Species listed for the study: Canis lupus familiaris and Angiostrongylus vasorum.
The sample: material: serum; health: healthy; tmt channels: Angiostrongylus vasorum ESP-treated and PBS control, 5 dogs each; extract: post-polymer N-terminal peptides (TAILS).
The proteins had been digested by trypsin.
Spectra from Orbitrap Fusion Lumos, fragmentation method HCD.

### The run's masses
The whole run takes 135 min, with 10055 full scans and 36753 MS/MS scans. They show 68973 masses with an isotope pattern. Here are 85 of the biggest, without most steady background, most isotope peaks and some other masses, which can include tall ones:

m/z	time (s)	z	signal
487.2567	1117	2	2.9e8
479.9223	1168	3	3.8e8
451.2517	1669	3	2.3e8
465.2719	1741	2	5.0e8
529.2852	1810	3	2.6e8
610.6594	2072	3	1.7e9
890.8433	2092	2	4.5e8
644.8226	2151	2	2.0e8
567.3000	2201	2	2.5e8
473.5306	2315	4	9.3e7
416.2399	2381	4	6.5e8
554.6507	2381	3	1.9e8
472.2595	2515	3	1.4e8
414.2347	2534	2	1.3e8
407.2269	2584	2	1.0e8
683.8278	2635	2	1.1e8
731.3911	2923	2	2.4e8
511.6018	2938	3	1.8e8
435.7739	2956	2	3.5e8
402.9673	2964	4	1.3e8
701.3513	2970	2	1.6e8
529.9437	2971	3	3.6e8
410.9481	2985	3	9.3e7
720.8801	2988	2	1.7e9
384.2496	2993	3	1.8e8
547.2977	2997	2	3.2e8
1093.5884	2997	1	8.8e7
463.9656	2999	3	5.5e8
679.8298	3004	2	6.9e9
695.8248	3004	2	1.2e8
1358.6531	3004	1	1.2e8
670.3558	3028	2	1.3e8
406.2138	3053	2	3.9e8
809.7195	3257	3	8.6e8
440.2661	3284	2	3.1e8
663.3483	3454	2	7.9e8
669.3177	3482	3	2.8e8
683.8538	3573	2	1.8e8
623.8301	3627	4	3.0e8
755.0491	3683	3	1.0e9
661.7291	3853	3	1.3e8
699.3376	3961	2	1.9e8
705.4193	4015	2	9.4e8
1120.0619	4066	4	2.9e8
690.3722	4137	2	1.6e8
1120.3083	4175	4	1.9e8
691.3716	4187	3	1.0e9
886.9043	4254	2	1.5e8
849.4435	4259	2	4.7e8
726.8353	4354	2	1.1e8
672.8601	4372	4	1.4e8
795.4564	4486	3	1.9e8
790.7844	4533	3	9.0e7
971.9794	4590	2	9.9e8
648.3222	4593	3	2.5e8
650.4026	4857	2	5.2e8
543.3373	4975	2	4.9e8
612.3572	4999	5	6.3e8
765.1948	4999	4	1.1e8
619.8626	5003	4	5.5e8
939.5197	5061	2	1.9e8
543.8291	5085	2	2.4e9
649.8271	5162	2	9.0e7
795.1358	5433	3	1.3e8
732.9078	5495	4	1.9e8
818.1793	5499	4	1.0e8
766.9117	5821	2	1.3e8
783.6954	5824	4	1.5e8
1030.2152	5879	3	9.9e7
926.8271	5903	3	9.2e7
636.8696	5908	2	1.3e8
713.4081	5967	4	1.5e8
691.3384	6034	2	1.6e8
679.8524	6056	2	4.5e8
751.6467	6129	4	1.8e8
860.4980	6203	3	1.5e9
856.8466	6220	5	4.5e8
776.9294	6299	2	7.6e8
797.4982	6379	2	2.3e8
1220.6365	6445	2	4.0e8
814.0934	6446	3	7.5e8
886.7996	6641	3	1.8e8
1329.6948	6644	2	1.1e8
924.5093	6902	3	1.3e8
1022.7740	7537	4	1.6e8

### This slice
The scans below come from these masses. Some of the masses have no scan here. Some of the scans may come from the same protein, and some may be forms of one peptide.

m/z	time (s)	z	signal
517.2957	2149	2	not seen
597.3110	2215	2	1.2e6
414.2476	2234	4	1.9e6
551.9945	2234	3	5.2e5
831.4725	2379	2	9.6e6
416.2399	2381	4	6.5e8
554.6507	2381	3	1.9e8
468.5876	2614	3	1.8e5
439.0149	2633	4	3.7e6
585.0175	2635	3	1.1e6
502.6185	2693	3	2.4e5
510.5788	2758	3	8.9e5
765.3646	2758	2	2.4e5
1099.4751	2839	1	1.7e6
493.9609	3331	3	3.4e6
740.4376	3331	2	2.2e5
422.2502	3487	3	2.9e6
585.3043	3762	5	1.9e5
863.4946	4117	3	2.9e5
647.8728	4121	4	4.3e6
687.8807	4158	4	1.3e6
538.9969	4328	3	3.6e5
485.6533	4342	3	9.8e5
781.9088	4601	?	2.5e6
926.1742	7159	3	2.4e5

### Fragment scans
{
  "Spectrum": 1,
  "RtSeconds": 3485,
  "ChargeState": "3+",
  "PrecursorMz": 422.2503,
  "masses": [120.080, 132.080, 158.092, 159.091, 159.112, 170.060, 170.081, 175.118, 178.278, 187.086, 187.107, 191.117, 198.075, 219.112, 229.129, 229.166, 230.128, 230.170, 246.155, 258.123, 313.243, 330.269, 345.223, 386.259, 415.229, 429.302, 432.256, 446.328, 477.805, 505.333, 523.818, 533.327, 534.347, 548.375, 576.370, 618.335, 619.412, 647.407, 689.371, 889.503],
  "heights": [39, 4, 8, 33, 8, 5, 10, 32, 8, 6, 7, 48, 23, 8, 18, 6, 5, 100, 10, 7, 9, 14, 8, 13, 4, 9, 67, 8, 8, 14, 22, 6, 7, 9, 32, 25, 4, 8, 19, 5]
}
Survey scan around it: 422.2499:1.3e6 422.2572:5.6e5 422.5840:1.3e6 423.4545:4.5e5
Peak labels: 175.12 -> y1, 246.16 -> y2, 345.22 -> y3, 432.26 -> y4, 618.34 -> y5, 689.37 -> y6, 523.82 -> y7++, 219.11 -> b2, 576.37 -> b3, 647.41 -> b4, 158.09 -> y1-NH3, 229.13 -> y2-NH3, 415.23 -> y4-NH3, 191.12 -> a2, 548.38 -> a3, 619.41 -> a4, 159.11 -> internal SV-CO, 187.11 -> internal SV, 230.13 -> internal AW-CO, 258.12 -> internal AW, 429.30 -> internal K[TMT6plex]A, 505.33 -> internal FK[TMT6plex], 120.08 -> immonium F, 159.09 -> immonium W, 230.17 -> cleaved tag
Candidates:
1) AFK[TMT6plex]AWSVAR: 99%
Protein: Albumin (ALB, P49822, Canis lupus)

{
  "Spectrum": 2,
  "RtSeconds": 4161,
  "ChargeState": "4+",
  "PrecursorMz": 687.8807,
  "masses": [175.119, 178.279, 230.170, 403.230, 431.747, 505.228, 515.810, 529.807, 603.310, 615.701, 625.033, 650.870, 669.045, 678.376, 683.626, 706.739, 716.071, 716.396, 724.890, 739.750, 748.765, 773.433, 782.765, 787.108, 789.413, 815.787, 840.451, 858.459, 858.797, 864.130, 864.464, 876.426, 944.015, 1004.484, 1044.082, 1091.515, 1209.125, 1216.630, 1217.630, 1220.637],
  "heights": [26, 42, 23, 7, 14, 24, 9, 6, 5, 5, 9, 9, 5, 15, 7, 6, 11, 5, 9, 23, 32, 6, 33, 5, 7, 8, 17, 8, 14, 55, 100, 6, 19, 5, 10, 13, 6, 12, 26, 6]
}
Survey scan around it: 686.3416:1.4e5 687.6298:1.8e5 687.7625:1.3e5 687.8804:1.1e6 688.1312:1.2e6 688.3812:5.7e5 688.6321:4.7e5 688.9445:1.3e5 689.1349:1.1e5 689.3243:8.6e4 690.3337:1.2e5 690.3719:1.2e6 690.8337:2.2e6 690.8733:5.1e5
Peak labels: 175.12 -> y1, 403.23 -> y3, 603.31 -> y5, 716.40 -> y6, 876.43 -> y7, 1004.48 -> y8, 1091.52 -> y9, 724.89 -> y10++, 789.41 -> y11++, 944.02 -> y14++, 748.77 -> y15+++, 787.11 -> y16+++, 505.23 -> b2, 431.75 -> b3++, 529.81 -> b5++, 650.87 -> b7++, 625.03 -> b10+++, 678.38 -> b11+++, 716.07 -> b12+++, 739.75 -> b13+++, 782.77 -> b14+++, 815.79 -> b15+++, 858.80 -> b16+++, 683.63 -> p-NH3++++, 230.17 -> cleaved tag
Candidates:
1) [TMT6plex]-C[Carbamidomethyl]DK[TMT6plex]PVLEK[TMT6plex]SQC[Carbamidomethyl]LAEVER: 99%
Protein: Albumin (ALB, P49822, Canis lupus)

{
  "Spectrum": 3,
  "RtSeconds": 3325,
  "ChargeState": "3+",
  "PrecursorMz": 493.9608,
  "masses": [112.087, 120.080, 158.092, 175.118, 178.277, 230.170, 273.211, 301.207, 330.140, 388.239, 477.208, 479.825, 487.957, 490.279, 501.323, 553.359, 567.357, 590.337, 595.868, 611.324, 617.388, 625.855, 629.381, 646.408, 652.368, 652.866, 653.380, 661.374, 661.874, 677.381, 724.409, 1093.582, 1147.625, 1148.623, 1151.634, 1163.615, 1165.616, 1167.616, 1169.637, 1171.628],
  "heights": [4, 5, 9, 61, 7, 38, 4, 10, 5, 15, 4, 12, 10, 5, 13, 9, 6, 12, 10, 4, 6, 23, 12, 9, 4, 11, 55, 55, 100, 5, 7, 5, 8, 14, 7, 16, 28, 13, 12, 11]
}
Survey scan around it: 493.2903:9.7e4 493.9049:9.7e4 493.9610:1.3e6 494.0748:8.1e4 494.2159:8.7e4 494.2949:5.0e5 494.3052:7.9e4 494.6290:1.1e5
Peak labels: 175.12 -> y1, 490.28 -> y6++, 590.34 -> y8++, 301.21 -> b1, 388.24 -> b2, 501.32 -> b3, 629.38 -> b4, 567.36 -> b6++, 595.87 -> b7++, 653.38 -> b8++, 158.09 -> y1-NH3, 330.14 -> y3-NH3, 477.21 -> y4-NH3, 273.21 -> a1, 487.96 -> p-H2O+++, 677.38 -> internal K[TMT6plex]FGD, 112.09 -> immonium R-NH3, 120.08 -> immonium F, 230.17 -> cleaved tag
Candidates:
1) [TMT6plex]-ASLQK[TMT6plex]FGDR: 99%
Protein: Albumin (ALB, P49822, Canis lupus)

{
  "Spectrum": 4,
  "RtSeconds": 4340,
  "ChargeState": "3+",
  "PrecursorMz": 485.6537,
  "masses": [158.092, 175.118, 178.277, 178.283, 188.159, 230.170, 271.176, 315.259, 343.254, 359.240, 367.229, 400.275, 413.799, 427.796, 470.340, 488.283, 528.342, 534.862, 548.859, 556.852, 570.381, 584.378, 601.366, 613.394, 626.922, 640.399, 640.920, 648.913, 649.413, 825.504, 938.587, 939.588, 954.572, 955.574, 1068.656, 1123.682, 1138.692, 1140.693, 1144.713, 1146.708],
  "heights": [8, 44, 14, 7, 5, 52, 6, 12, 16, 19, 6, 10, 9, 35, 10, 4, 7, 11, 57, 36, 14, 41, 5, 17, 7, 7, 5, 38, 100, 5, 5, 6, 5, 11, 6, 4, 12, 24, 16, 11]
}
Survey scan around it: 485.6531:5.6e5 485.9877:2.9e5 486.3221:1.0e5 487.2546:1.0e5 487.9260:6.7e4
Peak labels: 175.12 -> y1, 359.24 -> y3, 488.28 -> y4, 601.37 -> y5, 528.34 -> y7++, 556.85 -> y8++, 343.25 -> b1, 400.28 -> b2, 427.80 -> b4++, 548.86 -> b6++, 584.38 -> b7++, 640.92 -> b8++, 158.09 -> y1-NH3, 271.18 -> y2-NH3, 315.26 -> a1, 230.17 -> cleaved tag
Candidates:
1) [TMT6plex]-LGPK[TMT6plex]IEALR: 99%
Protein: Albumin (ALB, P49822, Canis lupus)

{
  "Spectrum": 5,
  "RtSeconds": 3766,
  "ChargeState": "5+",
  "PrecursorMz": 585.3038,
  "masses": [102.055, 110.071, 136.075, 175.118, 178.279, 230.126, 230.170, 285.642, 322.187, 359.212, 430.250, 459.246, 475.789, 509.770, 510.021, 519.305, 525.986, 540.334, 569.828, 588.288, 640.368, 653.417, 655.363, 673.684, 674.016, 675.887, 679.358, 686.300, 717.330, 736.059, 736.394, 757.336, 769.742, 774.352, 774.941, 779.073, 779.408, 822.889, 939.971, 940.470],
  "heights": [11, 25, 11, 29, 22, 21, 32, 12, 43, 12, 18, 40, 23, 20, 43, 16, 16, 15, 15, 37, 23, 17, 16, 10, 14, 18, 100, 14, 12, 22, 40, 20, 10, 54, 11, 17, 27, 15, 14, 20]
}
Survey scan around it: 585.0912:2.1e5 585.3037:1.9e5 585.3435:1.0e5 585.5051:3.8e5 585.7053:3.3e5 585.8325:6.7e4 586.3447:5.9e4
Peak labels: 175.12 -> y1, 322.19 -> y2, 459.25 -> y3, 230.13 -> y3++, 588.29 -> y4, 717.33 -> y5, 774.35 -> y6, 359.21 -> b1, 430.25 -> b2, 475.79 -> b4++, 519.31 -> b5++, 640.37 -> b7++, 675.89 -> b8++, 679.36 -> b13+++, 736.06 -> b15+++, 779.07 -> b16+++, 285.64 -> y4-H2O++, 102.06 -> immonium E, 110.07 -> immonium H, 136.08 -> immonium Y, 230.17 -> cleaved tag, 736.39 -> b15+++ isotope, 779.41 -> b16+++ isotope
Candidates:
1) [TMT6plex]-EAYK[TMT6plex]SEIAHRYNDLGEEHFR: 99%
Protein: Albumin (ALB, P49822, Canis lupus)

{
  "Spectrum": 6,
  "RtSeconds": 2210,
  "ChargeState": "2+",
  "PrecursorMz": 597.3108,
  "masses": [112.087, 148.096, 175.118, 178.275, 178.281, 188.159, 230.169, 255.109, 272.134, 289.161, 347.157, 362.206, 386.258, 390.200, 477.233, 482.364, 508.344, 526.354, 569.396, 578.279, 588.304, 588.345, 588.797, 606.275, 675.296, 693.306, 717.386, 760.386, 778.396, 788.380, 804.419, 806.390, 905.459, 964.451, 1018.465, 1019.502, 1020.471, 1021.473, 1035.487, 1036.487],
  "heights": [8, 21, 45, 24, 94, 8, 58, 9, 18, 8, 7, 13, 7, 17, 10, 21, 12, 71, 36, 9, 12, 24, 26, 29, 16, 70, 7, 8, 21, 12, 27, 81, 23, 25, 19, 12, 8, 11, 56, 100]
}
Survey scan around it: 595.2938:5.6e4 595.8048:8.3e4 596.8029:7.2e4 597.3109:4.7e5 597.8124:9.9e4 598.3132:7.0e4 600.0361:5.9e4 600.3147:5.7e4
Peak labels: 175.12 -> y1, 289.16 -> y2, 588.35 -> y5, 717.39 -> y6, 804.42 -> y7, 390.20 -> b1, 477.23 -> b2, 606.28 -> b3, 693.31 -> b4, 806.39 -> b5, 905.46 -> b6, 1019.50 -> b7, 272.13 -> y2-NH3, 675.30 -> b4-H2O, 788.38 -> b5-H2O, 362.21 -> a1, 578.28 -> a3, 778.40 -> a5, 588.30 -> p-H2O++, 588.80 -> p-NH3++, 112.09 -> immonium R-NH3, 230.17 -> cleaved tag
Candidates:
1) [TMT6plex]-C[Carbamidomethyl]SESLVNR: 99%
Protein: Albumin (ALB, P49822, Canis lupus)

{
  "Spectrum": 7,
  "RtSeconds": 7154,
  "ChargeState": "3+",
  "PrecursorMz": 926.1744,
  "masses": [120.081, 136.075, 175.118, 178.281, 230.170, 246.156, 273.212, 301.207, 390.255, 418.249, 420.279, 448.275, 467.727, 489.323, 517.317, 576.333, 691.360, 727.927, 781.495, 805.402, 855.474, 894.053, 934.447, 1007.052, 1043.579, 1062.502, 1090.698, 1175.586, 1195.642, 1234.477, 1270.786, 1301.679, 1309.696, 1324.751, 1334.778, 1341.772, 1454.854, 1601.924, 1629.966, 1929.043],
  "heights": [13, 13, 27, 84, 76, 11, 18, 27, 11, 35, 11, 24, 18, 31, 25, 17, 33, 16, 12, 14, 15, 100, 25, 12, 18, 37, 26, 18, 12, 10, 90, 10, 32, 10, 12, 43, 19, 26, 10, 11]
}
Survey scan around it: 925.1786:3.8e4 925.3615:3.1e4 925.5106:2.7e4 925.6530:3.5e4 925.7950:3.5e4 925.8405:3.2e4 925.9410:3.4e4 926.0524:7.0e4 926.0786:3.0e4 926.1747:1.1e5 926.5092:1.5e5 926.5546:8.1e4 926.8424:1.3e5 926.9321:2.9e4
Peak labels: 175.12 -> y1, 246.16 -> y2, 1341.77 -> y9, 1454.85 -> y10, 727.93 -> y10++, 1601.92 -> y11, 1043.58 -> y15++, 301.21 -> b1, 448.28 -> b2, 576.33 -> b3, 691.36 -> b4, 805.40 -> b5, 934.45 -> b6, 1062.50 -> b7, 1175.59 -> b8, 1007.05 -> b13++, 1324.75 -> y9-NH3, 273.21 -> a1, 420.28 -> a2, 120.08 -> immonium F, 136.08 -> immonium Y, 230.17 -> cleaved tag
Candidates:
1) [TMT6plex]-AFQDNEQLFLGK[TMT6plex]YLYEIAR: 99%
Protein: Albumin (ALB, P49822, Canis lupus)

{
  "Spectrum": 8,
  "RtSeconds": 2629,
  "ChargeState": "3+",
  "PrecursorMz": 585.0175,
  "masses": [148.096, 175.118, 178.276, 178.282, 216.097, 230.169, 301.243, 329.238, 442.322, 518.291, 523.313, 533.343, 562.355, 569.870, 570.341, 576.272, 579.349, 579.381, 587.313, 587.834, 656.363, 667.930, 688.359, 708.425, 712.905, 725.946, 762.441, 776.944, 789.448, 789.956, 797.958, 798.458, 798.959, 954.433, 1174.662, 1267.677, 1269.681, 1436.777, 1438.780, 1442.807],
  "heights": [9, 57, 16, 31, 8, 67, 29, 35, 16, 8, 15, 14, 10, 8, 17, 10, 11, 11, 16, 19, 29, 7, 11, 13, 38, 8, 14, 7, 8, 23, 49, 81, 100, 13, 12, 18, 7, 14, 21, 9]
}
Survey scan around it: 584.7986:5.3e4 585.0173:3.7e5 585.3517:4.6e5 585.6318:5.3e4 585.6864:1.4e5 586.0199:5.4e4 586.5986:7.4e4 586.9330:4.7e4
Peak labels: 175.12 -> y1, 587.31 -> y5, 688.36 -> y6, 523.31 -> y7++, 1174.66 -> y8, 587.83 -> y8++, 656.36 -> y9++, 712.91 -> y10++, 329.24 -> b1, 442.32 -> b2, 579.38 -> b3, 708.43 -> b4, 533.34 -> b5++, 301.24 -> a1, 230.17 -> cleaved tag
Candidates:
1) [TMT6plex]-VLHEK[TMT6plex]TPVSER: 99%
Protein: Albumin (ALB, P49822, Canis lupus)

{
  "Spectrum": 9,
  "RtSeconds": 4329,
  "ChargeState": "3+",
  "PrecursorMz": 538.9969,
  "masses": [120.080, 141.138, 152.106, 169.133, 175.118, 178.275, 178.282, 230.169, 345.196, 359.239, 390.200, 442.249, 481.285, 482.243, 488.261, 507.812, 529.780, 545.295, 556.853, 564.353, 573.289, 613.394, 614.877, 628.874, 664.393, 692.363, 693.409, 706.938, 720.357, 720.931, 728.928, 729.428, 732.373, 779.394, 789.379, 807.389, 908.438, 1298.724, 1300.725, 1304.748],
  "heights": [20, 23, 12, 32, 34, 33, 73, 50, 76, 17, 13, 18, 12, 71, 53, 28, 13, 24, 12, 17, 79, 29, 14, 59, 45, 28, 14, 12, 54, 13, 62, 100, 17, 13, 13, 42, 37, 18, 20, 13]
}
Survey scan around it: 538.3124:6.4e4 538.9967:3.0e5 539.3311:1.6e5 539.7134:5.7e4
Compared with scan 4, this peptide measures about 160.03 Da heavier. Recurring here: scan 4's y1, y3 and y8++. Moved by the same mass, divided by the ion's charge: that scan's b4++ to 507.81 (b5++ here), b6++ to 628.87 (b7++ here), b7++ to 664.39 (b8++ here), b8++ to 720.93 (b9++ here).
Peak labels: 175.12 -> y1, 359.24 -> y3, 556.85 -> y8++, 613.39 -> y9++, 390.20 -> b1, 507.81 -> b5++, 564.35 -> b6++, 628.87 -> b7++, 664.39 -> b8++, 720.93 -> b9++, 230.17 -> cleaved tag
Candidates:
1) [TMT6plex]-C[Carbamidomethyl]LGPK[TMT6plex]IEALR: 99%
Protein: Albumin (ALB, P49822, Canis lupus)

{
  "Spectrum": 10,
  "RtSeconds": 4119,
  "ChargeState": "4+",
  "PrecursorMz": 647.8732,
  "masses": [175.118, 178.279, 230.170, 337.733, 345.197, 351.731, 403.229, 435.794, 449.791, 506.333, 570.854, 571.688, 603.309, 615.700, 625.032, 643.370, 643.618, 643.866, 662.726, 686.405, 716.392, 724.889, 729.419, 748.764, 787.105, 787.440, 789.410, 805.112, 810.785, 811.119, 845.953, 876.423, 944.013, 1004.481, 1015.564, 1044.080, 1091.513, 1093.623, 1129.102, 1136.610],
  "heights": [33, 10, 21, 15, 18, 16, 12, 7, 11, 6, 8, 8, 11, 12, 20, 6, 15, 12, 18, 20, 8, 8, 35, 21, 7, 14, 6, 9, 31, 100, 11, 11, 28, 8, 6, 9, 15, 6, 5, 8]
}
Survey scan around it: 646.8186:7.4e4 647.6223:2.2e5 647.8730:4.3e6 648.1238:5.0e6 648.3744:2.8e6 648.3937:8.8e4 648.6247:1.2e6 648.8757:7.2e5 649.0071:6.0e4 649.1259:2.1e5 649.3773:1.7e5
Relative to scan 2, this peptide measures about 160.03 Da lighter. Shared peaks include scan 2's y6, y7, y8, y9, y10++, y11++, y14++ and y15+++. Shifted by that mass, divided by the ion's charge: that scan's b2 to 345.20 (b1 here), b3++ to 351.73 (b2++ here), b5++ to 449.79 (b4++ here), b7++ to 570.85 (b6++ here), b10+++ to 571.69 (b9+++ here).
Peak labels: 175.12 -> y1, 403.23 -> y3, 603.31 -> y5, 716.39 -> y6, 876.42 -> y7, 1004.48 -> y8, 1091.51 -> y9, 724.89 -> y10++, 789.41 -> y11++, 845.95 -> y12++, 944.01 -> y14++, 748.76 -> y15+++, 345.20 -> b1, 351.73 -> b2++, 449.79 -> b4++, 506.33 -> b5++, 570.85 -> b6++, 571.69 -> b9+++, 625.03 -> b10+++, 662.73 -> b11+++, 686.41 -> b12+++, 1093.62 -> b13++, 729.42 -> b13+++, 643.37 -> p-H2O++++, 643.62 -> p-NH3++++, 230.17 -> cleaved tag, 643.87 -> p-NH3++++ isotope
Candidates:
1) [TMT6plex]-DK[TMT6plex]PVLEK[TMT6plex]SQC[Carbamidomethyl]LAEVER: 99%
Protein: Albumin (ALB, P49822, Canis lupus)

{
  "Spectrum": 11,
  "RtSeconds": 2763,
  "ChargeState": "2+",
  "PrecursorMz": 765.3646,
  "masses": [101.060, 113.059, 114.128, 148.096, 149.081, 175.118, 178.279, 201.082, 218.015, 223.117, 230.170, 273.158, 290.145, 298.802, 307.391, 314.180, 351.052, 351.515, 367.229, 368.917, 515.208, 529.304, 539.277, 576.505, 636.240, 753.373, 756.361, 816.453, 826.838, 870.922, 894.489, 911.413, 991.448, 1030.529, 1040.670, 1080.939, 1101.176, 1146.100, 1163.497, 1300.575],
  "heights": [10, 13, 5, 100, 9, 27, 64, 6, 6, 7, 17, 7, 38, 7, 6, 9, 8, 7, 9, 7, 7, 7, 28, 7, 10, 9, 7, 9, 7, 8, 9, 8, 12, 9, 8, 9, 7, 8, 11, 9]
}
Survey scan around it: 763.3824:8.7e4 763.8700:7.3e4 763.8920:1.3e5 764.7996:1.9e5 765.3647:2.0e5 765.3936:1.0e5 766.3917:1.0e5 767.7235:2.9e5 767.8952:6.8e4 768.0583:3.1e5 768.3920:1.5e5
Peak labels: 175.12 -> y1, 290.15 -> y2, 636.24 -> y5, 991.45 -> y8, 1163.50 -> y10, 367.23 -> b1, 539.28 -> b3, 894.49 -> b6, 756.36 -> p-H2O++, 230.17 -> cleaved tag
Candidates:
1) [TMT6plex]-HGDLLEC[Carbamidomethyl]ADDR: 99%
Protein: Albumin (ALB, P49822, Canis lupus)

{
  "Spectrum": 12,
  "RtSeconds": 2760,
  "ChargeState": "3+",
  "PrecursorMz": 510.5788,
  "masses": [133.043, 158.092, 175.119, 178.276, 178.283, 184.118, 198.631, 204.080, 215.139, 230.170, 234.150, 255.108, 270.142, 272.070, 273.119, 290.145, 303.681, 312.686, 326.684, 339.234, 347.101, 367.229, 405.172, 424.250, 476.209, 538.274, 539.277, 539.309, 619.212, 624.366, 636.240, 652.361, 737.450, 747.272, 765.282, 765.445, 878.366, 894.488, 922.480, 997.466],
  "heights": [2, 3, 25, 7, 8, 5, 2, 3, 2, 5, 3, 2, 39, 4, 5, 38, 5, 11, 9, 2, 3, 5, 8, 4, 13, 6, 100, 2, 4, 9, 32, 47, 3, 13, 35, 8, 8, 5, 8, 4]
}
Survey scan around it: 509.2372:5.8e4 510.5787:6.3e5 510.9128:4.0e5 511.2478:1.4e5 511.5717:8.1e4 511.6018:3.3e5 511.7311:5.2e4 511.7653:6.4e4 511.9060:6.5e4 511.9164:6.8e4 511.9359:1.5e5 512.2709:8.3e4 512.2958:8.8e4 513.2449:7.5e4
Same neutral mass as scan 11, at another charge and at about the same time. Recurring here: scan 11's b1, b3, b6, y1, y2 and y5.
Peak labels: 175.12 -> y1, 290.15 -> y2, 405.17 -> y3, 476.21 -> y4, 636.24 -> y5, 765.28 -> y6, 878.37 -> y7, 367.23 -> b1, 184.12 -> b1++, 424.25 -> b2, 539.28 -> b3, 270.14 -> b3++, 652.36 -> b4, 326.68 -> b4++, 765.45 -> b5, 894.49 -> b6, 158.09 -> y1-NH3, 273.12 -> y2-NH3, 619.21 -> y5-NH3, 747.27 -> y6-H2O, 339.23 -> a1, 624.37 -> a4, 737.45 -> a5, 347.10 -> internal C[Carbamidomethyl]AD, 133.04 -> immonium C(cam), 230.17 -> cleaved tag
Candidates:
1) [TMT6plex]-HGDLLEC[Carbamidomethyl]ADDR: 99%
Protein: Albumin (ALB, P49822, Canis lupus)

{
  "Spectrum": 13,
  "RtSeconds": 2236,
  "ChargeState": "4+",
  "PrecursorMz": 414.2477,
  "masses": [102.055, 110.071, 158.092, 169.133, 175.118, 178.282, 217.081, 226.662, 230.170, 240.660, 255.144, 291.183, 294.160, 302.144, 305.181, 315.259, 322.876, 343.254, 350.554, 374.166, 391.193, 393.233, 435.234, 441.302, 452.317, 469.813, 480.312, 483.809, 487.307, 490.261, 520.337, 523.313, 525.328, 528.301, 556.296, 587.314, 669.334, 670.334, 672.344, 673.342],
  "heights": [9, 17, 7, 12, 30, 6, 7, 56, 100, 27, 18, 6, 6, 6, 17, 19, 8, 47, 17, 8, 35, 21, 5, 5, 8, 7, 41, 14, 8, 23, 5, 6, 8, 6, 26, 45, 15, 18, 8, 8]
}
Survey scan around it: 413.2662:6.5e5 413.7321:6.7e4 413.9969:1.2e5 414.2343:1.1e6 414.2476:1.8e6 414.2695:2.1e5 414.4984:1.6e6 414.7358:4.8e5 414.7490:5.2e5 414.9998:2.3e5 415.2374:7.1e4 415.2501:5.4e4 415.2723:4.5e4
Relative to scan 8, this peptide measures about 99.07 Da lighter. Recurring here: scan 8's y1, y5 and y7++. Moved by the same mass, divided by the ion's charge: that scan's b2 to 343.25 (b1 here), b3 to 480.31 (b2 here), b5++ to 483.81 (b4++ here).
Peak labels: 175.12 -> y1, 391.19 -> y3, 490.26 -> y4, 587.31 -> y5, 294.16 -> y5++, 523.31 -> y7++, 343.25 -> b1, 480.31 -> b2, 240.66 -> b2++, 305.18 -> b3++, 483.81 -> b4++, 322.88 -> b4+++, 158.09 -> y1-NH3, 374.17 -> y3-NH3, 525.33 -> b5-H2O++, 315.26 -> a1, 452.32 -> a2, 217.08 -> internal SE, 487.31 -> internal EK[TMT6plex], 102.06 -> immonium E, 110.07 -> immonium H, 230.17 -> cleaved tag
Candidates:
1) [TMT6plex]-LHEK[TMT6plex]TPVSER: 99%
Protein: Albumin (ALB, P49822, Canis lupus)

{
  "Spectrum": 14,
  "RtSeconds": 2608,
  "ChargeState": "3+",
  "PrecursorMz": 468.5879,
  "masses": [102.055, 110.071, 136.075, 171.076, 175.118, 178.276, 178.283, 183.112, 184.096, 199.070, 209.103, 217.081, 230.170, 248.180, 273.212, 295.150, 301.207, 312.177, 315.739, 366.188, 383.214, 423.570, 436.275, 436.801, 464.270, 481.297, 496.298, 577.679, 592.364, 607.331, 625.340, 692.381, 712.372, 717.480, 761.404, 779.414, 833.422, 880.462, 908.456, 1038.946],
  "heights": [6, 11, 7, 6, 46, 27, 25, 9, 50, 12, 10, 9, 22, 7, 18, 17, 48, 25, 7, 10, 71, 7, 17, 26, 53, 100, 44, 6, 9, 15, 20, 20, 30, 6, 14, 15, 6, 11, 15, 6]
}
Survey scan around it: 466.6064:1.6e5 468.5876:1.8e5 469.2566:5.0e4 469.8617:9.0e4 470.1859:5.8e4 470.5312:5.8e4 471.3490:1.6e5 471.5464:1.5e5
Peak labels: 175.12 -> y1, 312.18 -> y2, 383.21 -> y3, 496.30 -> y4, 625.34 -> y5, 712.37 -> y6, 301.21 -> b1, 464.27 -> b2, 692.38 -> b3, 779.41 -> b4, 908.46 -> b5, 295.15 -> y2-NH3, 366.19 -> y3-NH3, 607.33 -> y5-H2O, 761.40 -> b4-H2O, 273.21 -> a1, 436.28 -> a2, 880.46 -> a5, 199.07 -> internal SE-H2O, 209.10 -> internal AH, 217.08 -> internal SE, 102.06 -> immonium E, 110.07 -> immonium H, 136.08 -> immonium Y, 230.17 -> cleaved tag
Candidates:
1) [TMT6plex]-AYK[Succinyl]SEIAHR: 90%
Protein: Albumin (ALB, P49822, Canis lupus)

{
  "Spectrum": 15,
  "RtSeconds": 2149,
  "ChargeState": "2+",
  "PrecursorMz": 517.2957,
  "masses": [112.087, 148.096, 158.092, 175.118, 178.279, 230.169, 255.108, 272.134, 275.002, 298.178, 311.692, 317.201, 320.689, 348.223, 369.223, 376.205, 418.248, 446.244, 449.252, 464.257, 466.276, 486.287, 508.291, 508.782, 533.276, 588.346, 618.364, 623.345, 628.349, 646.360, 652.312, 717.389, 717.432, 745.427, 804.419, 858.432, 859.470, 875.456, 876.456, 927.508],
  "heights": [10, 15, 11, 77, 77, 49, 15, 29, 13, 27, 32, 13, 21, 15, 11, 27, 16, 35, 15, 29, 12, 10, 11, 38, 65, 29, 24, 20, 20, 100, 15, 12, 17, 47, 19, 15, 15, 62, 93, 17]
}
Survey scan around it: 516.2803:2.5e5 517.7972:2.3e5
Compared with scan 6, the neutral mass is about 160.03 Da lighter. Shared peaks include that scan's y1, y5 and y6. Shifted by that mass: scan 6's b2 to 317.20 (b1 here), b3 to 446.24 (b2 here), b4 to 533.28 (b3 here), b5 to 646.36 (b4 here), b6 to 745.43 (b5 here).
Peak labels: 175.12 -> y1, 588.35 -> y5, 717.39 -> y6, 317.20 -> b1, 446.24 -> b2, 533.28 -> b3, 646.36 -> b4, 745.43 -> b5, 859.47 -> b6, 158.09 -> y1-NH3, 272.13 -> y2-NH3, 628.35 -> b4-H2O, 418.25 -> a2, 618.36 -> a4, 717.43 -> a5, 508.29 -> p-H2O++, 508.78 -> p-NH3++, 112.09 -> immonium R-NH3, 230.17 -> cleaved tag
Candidates:
1) [TMT6plex]-SESLVNR: 99%
Protein: Albumin (ALB, P49822, Canis lupus)

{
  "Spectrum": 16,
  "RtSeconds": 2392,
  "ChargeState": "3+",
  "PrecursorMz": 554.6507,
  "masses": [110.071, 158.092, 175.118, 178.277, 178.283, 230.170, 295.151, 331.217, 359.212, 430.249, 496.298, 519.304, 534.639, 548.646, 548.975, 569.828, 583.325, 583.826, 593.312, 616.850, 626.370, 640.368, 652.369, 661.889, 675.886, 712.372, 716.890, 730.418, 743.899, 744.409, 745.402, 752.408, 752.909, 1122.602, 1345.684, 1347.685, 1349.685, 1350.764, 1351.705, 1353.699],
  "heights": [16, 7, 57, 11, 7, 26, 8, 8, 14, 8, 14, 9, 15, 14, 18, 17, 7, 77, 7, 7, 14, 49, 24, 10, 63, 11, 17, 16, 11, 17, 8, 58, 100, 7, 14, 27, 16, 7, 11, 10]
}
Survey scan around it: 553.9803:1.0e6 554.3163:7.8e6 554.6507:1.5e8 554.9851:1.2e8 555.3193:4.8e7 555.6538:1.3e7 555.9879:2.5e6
Relative to scan 5, this peptide measures about 1260.55 Da lighter. Shared peaks include scan 5's b1, b2, b5++, b7++, b8++ and y1.
Peak labels: 175.12 -> y1, 496.30 -> y4, 712.37 -> y6, 616.85 -> y8++, 652.37 -> y9++, 359.21 -> b1, 430.25 -> b2, 593.31 -> b3, 519.30 -> b5++, 583.83 -> b6++, 640.37 -> b7++, 1350.76 -> b8, 675.89 -> b8++, 744.41 -> b9++, 158.09 -> y1-NH3, 295.15 -> y2-NH3, 331.22 -> a1, 548.65 -> p-H2O+++, 548.98 -> p-NH3+++, 110.07 -> immonium H, 230.17 -> cleaved tag
Candidates:
1) [TMT6plex]-EAYK[TMT6plex]SEIAHR: 99%
Protein: Albumin (ALB, P49822, Canis lupus)

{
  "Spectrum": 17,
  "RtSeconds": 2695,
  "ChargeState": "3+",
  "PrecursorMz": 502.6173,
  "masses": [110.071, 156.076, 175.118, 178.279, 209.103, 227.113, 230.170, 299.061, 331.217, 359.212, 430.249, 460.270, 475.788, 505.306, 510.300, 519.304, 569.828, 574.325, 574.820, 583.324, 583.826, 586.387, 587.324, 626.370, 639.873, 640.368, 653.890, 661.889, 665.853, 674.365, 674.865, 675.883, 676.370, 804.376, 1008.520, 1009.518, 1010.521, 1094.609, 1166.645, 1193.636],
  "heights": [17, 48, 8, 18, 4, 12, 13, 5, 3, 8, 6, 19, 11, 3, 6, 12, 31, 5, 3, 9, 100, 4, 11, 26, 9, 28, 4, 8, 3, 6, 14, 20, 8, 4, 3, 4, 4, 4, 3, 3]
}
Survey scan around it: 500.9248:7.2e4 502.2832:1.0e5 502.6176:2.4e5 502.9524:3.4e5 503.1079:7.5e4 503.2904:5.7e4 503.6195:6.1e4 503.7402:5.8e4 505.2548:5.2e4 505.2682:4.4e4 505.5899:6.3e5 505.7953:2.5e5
Against scan 16, this peptide measures about 156.10 Da lighter. Recurring here: that scan's b1, b2, b5++, b6++, b7++ and b8++.
Peak labels: 156.08 -> y1, 227.11 -> y2, 359.21 -> b1, 430.25 -> b2, 475.79 -> b4++, 519.30 -> b5++, 1166.65 -> b6, 583.83 -> b6++, 640.37 -> b7++, 675.88 -> b8++, 209.10 -> y2-H2O, 510.30 -> b5-H2O++, 574.82 -> b6-H2O++, 331.22 -> a1, 110.07 -> immonium H, 230.17 -> cleaved tag
Candidates:
1) [TMT6plex]-EAYK[TMT6plex]SEIAH: 99%
Protein: Albumin (ALB, P49822, Canis lupus)

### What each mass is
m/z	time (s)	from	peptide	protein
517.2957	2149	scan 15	[TMT6plex]-SESLVNR	ALB
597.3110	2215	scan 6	[TMT6plex]-C[Carbamidomethyl]SESLVNR	ALB
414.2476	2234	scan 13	[TMT6plex]-LHEK[TMT6plex]TPVSER	ALB
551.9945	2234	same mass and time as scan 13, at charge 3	[TMT6plex]-LHEK[TMT6plex]TPVSER	ALB
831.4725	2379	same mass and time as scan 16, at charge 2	[TMT6plex]-EAYK[TMT6plex]SEIAHR	ALB
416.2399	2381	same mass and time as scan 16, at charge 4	[TMT6plex]-EAYK[TMT6plex]SEIAHR	ALB
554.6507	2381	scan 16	[TMT6plex]-EAYK[TMT6plex]SEIAHR	ALB
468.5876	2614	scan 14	[TMT6plex]-AYK[Succinyl]SEIAHR	ALB
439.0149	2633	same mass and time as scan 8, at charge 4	[TMT6plex]-VLHEK[TMT6plex]TPVSER	ALB
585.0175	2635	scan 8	[TMT6plex]-VLHEK[TMT6plex]TPVSER	ALB
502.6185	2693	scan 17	[TMT6plex]-EAYK[TMT6plex]SEIAH	ALB
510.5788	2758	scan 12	[TMT6plex]-HGDLLEC[Carbamidomethyl]ADDR	ALB
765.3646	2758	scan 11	[TMT6plex]-HGDLLEC[Carbamidomethyl]ADDR	ALB
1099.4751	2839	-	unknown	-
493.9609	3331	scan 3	[TMT6plex]-ASLQK[TMT6plex]FGDR	ALB
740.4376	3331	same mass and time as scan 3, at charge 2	[TMT6plex]-ASLQK[TMT6plex]FGDR	ALB
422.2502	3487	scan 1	AFK[TMT6plex]AWSVAR	ALB
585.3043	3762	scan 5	[TMT6plex]-EAYK[TMT6plex]SEIAHRYNDLGEEHFR	ALB
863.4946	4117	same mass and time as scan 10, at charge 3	[TMT6plex]-DK[TMT6plex]PVLEK[TMT6plex]SQC[Carbamidomethyl]LAEVER	ALB
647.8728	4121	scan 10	[TMT6plex]-DK[TMT6plex]PVLEK[TMT6plex]SQC[Carbamidomethyl]LAEVER	ALB
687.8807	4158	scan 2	[TMT6plex]-C[Carbamidomethyl]DK[TMT6plex]PVLEK[TMT6plex]SQC[Carbamidomethyl]LAEVER	ALB
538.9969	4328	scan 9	[TMT6plex]-C[Carbamidomethyl]LGPK[TMT6plex]IEALR	ALB
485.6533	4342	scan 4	[TMT6plex]-LGPK[TMT6plex]IEALR	ALB
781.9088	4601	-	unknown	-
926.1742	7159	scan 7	[TMT6plex]-AFQDNEQLFLGK[TMT6plex]YLYEIAR	ALB

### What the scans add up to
- Scans 1, 2, 3, 4, 5, 6, 7, 8, 9, 10, 11, 12, 13, 14, 15, 16 and 17: 16 peptides of Albumin (ALB, P49822, Canis lupus). These scans cover residues 25-44, 150-168, 201-210, 225-242, 271-281, 303-319, 486-496 and 501-508 of its 608 residues.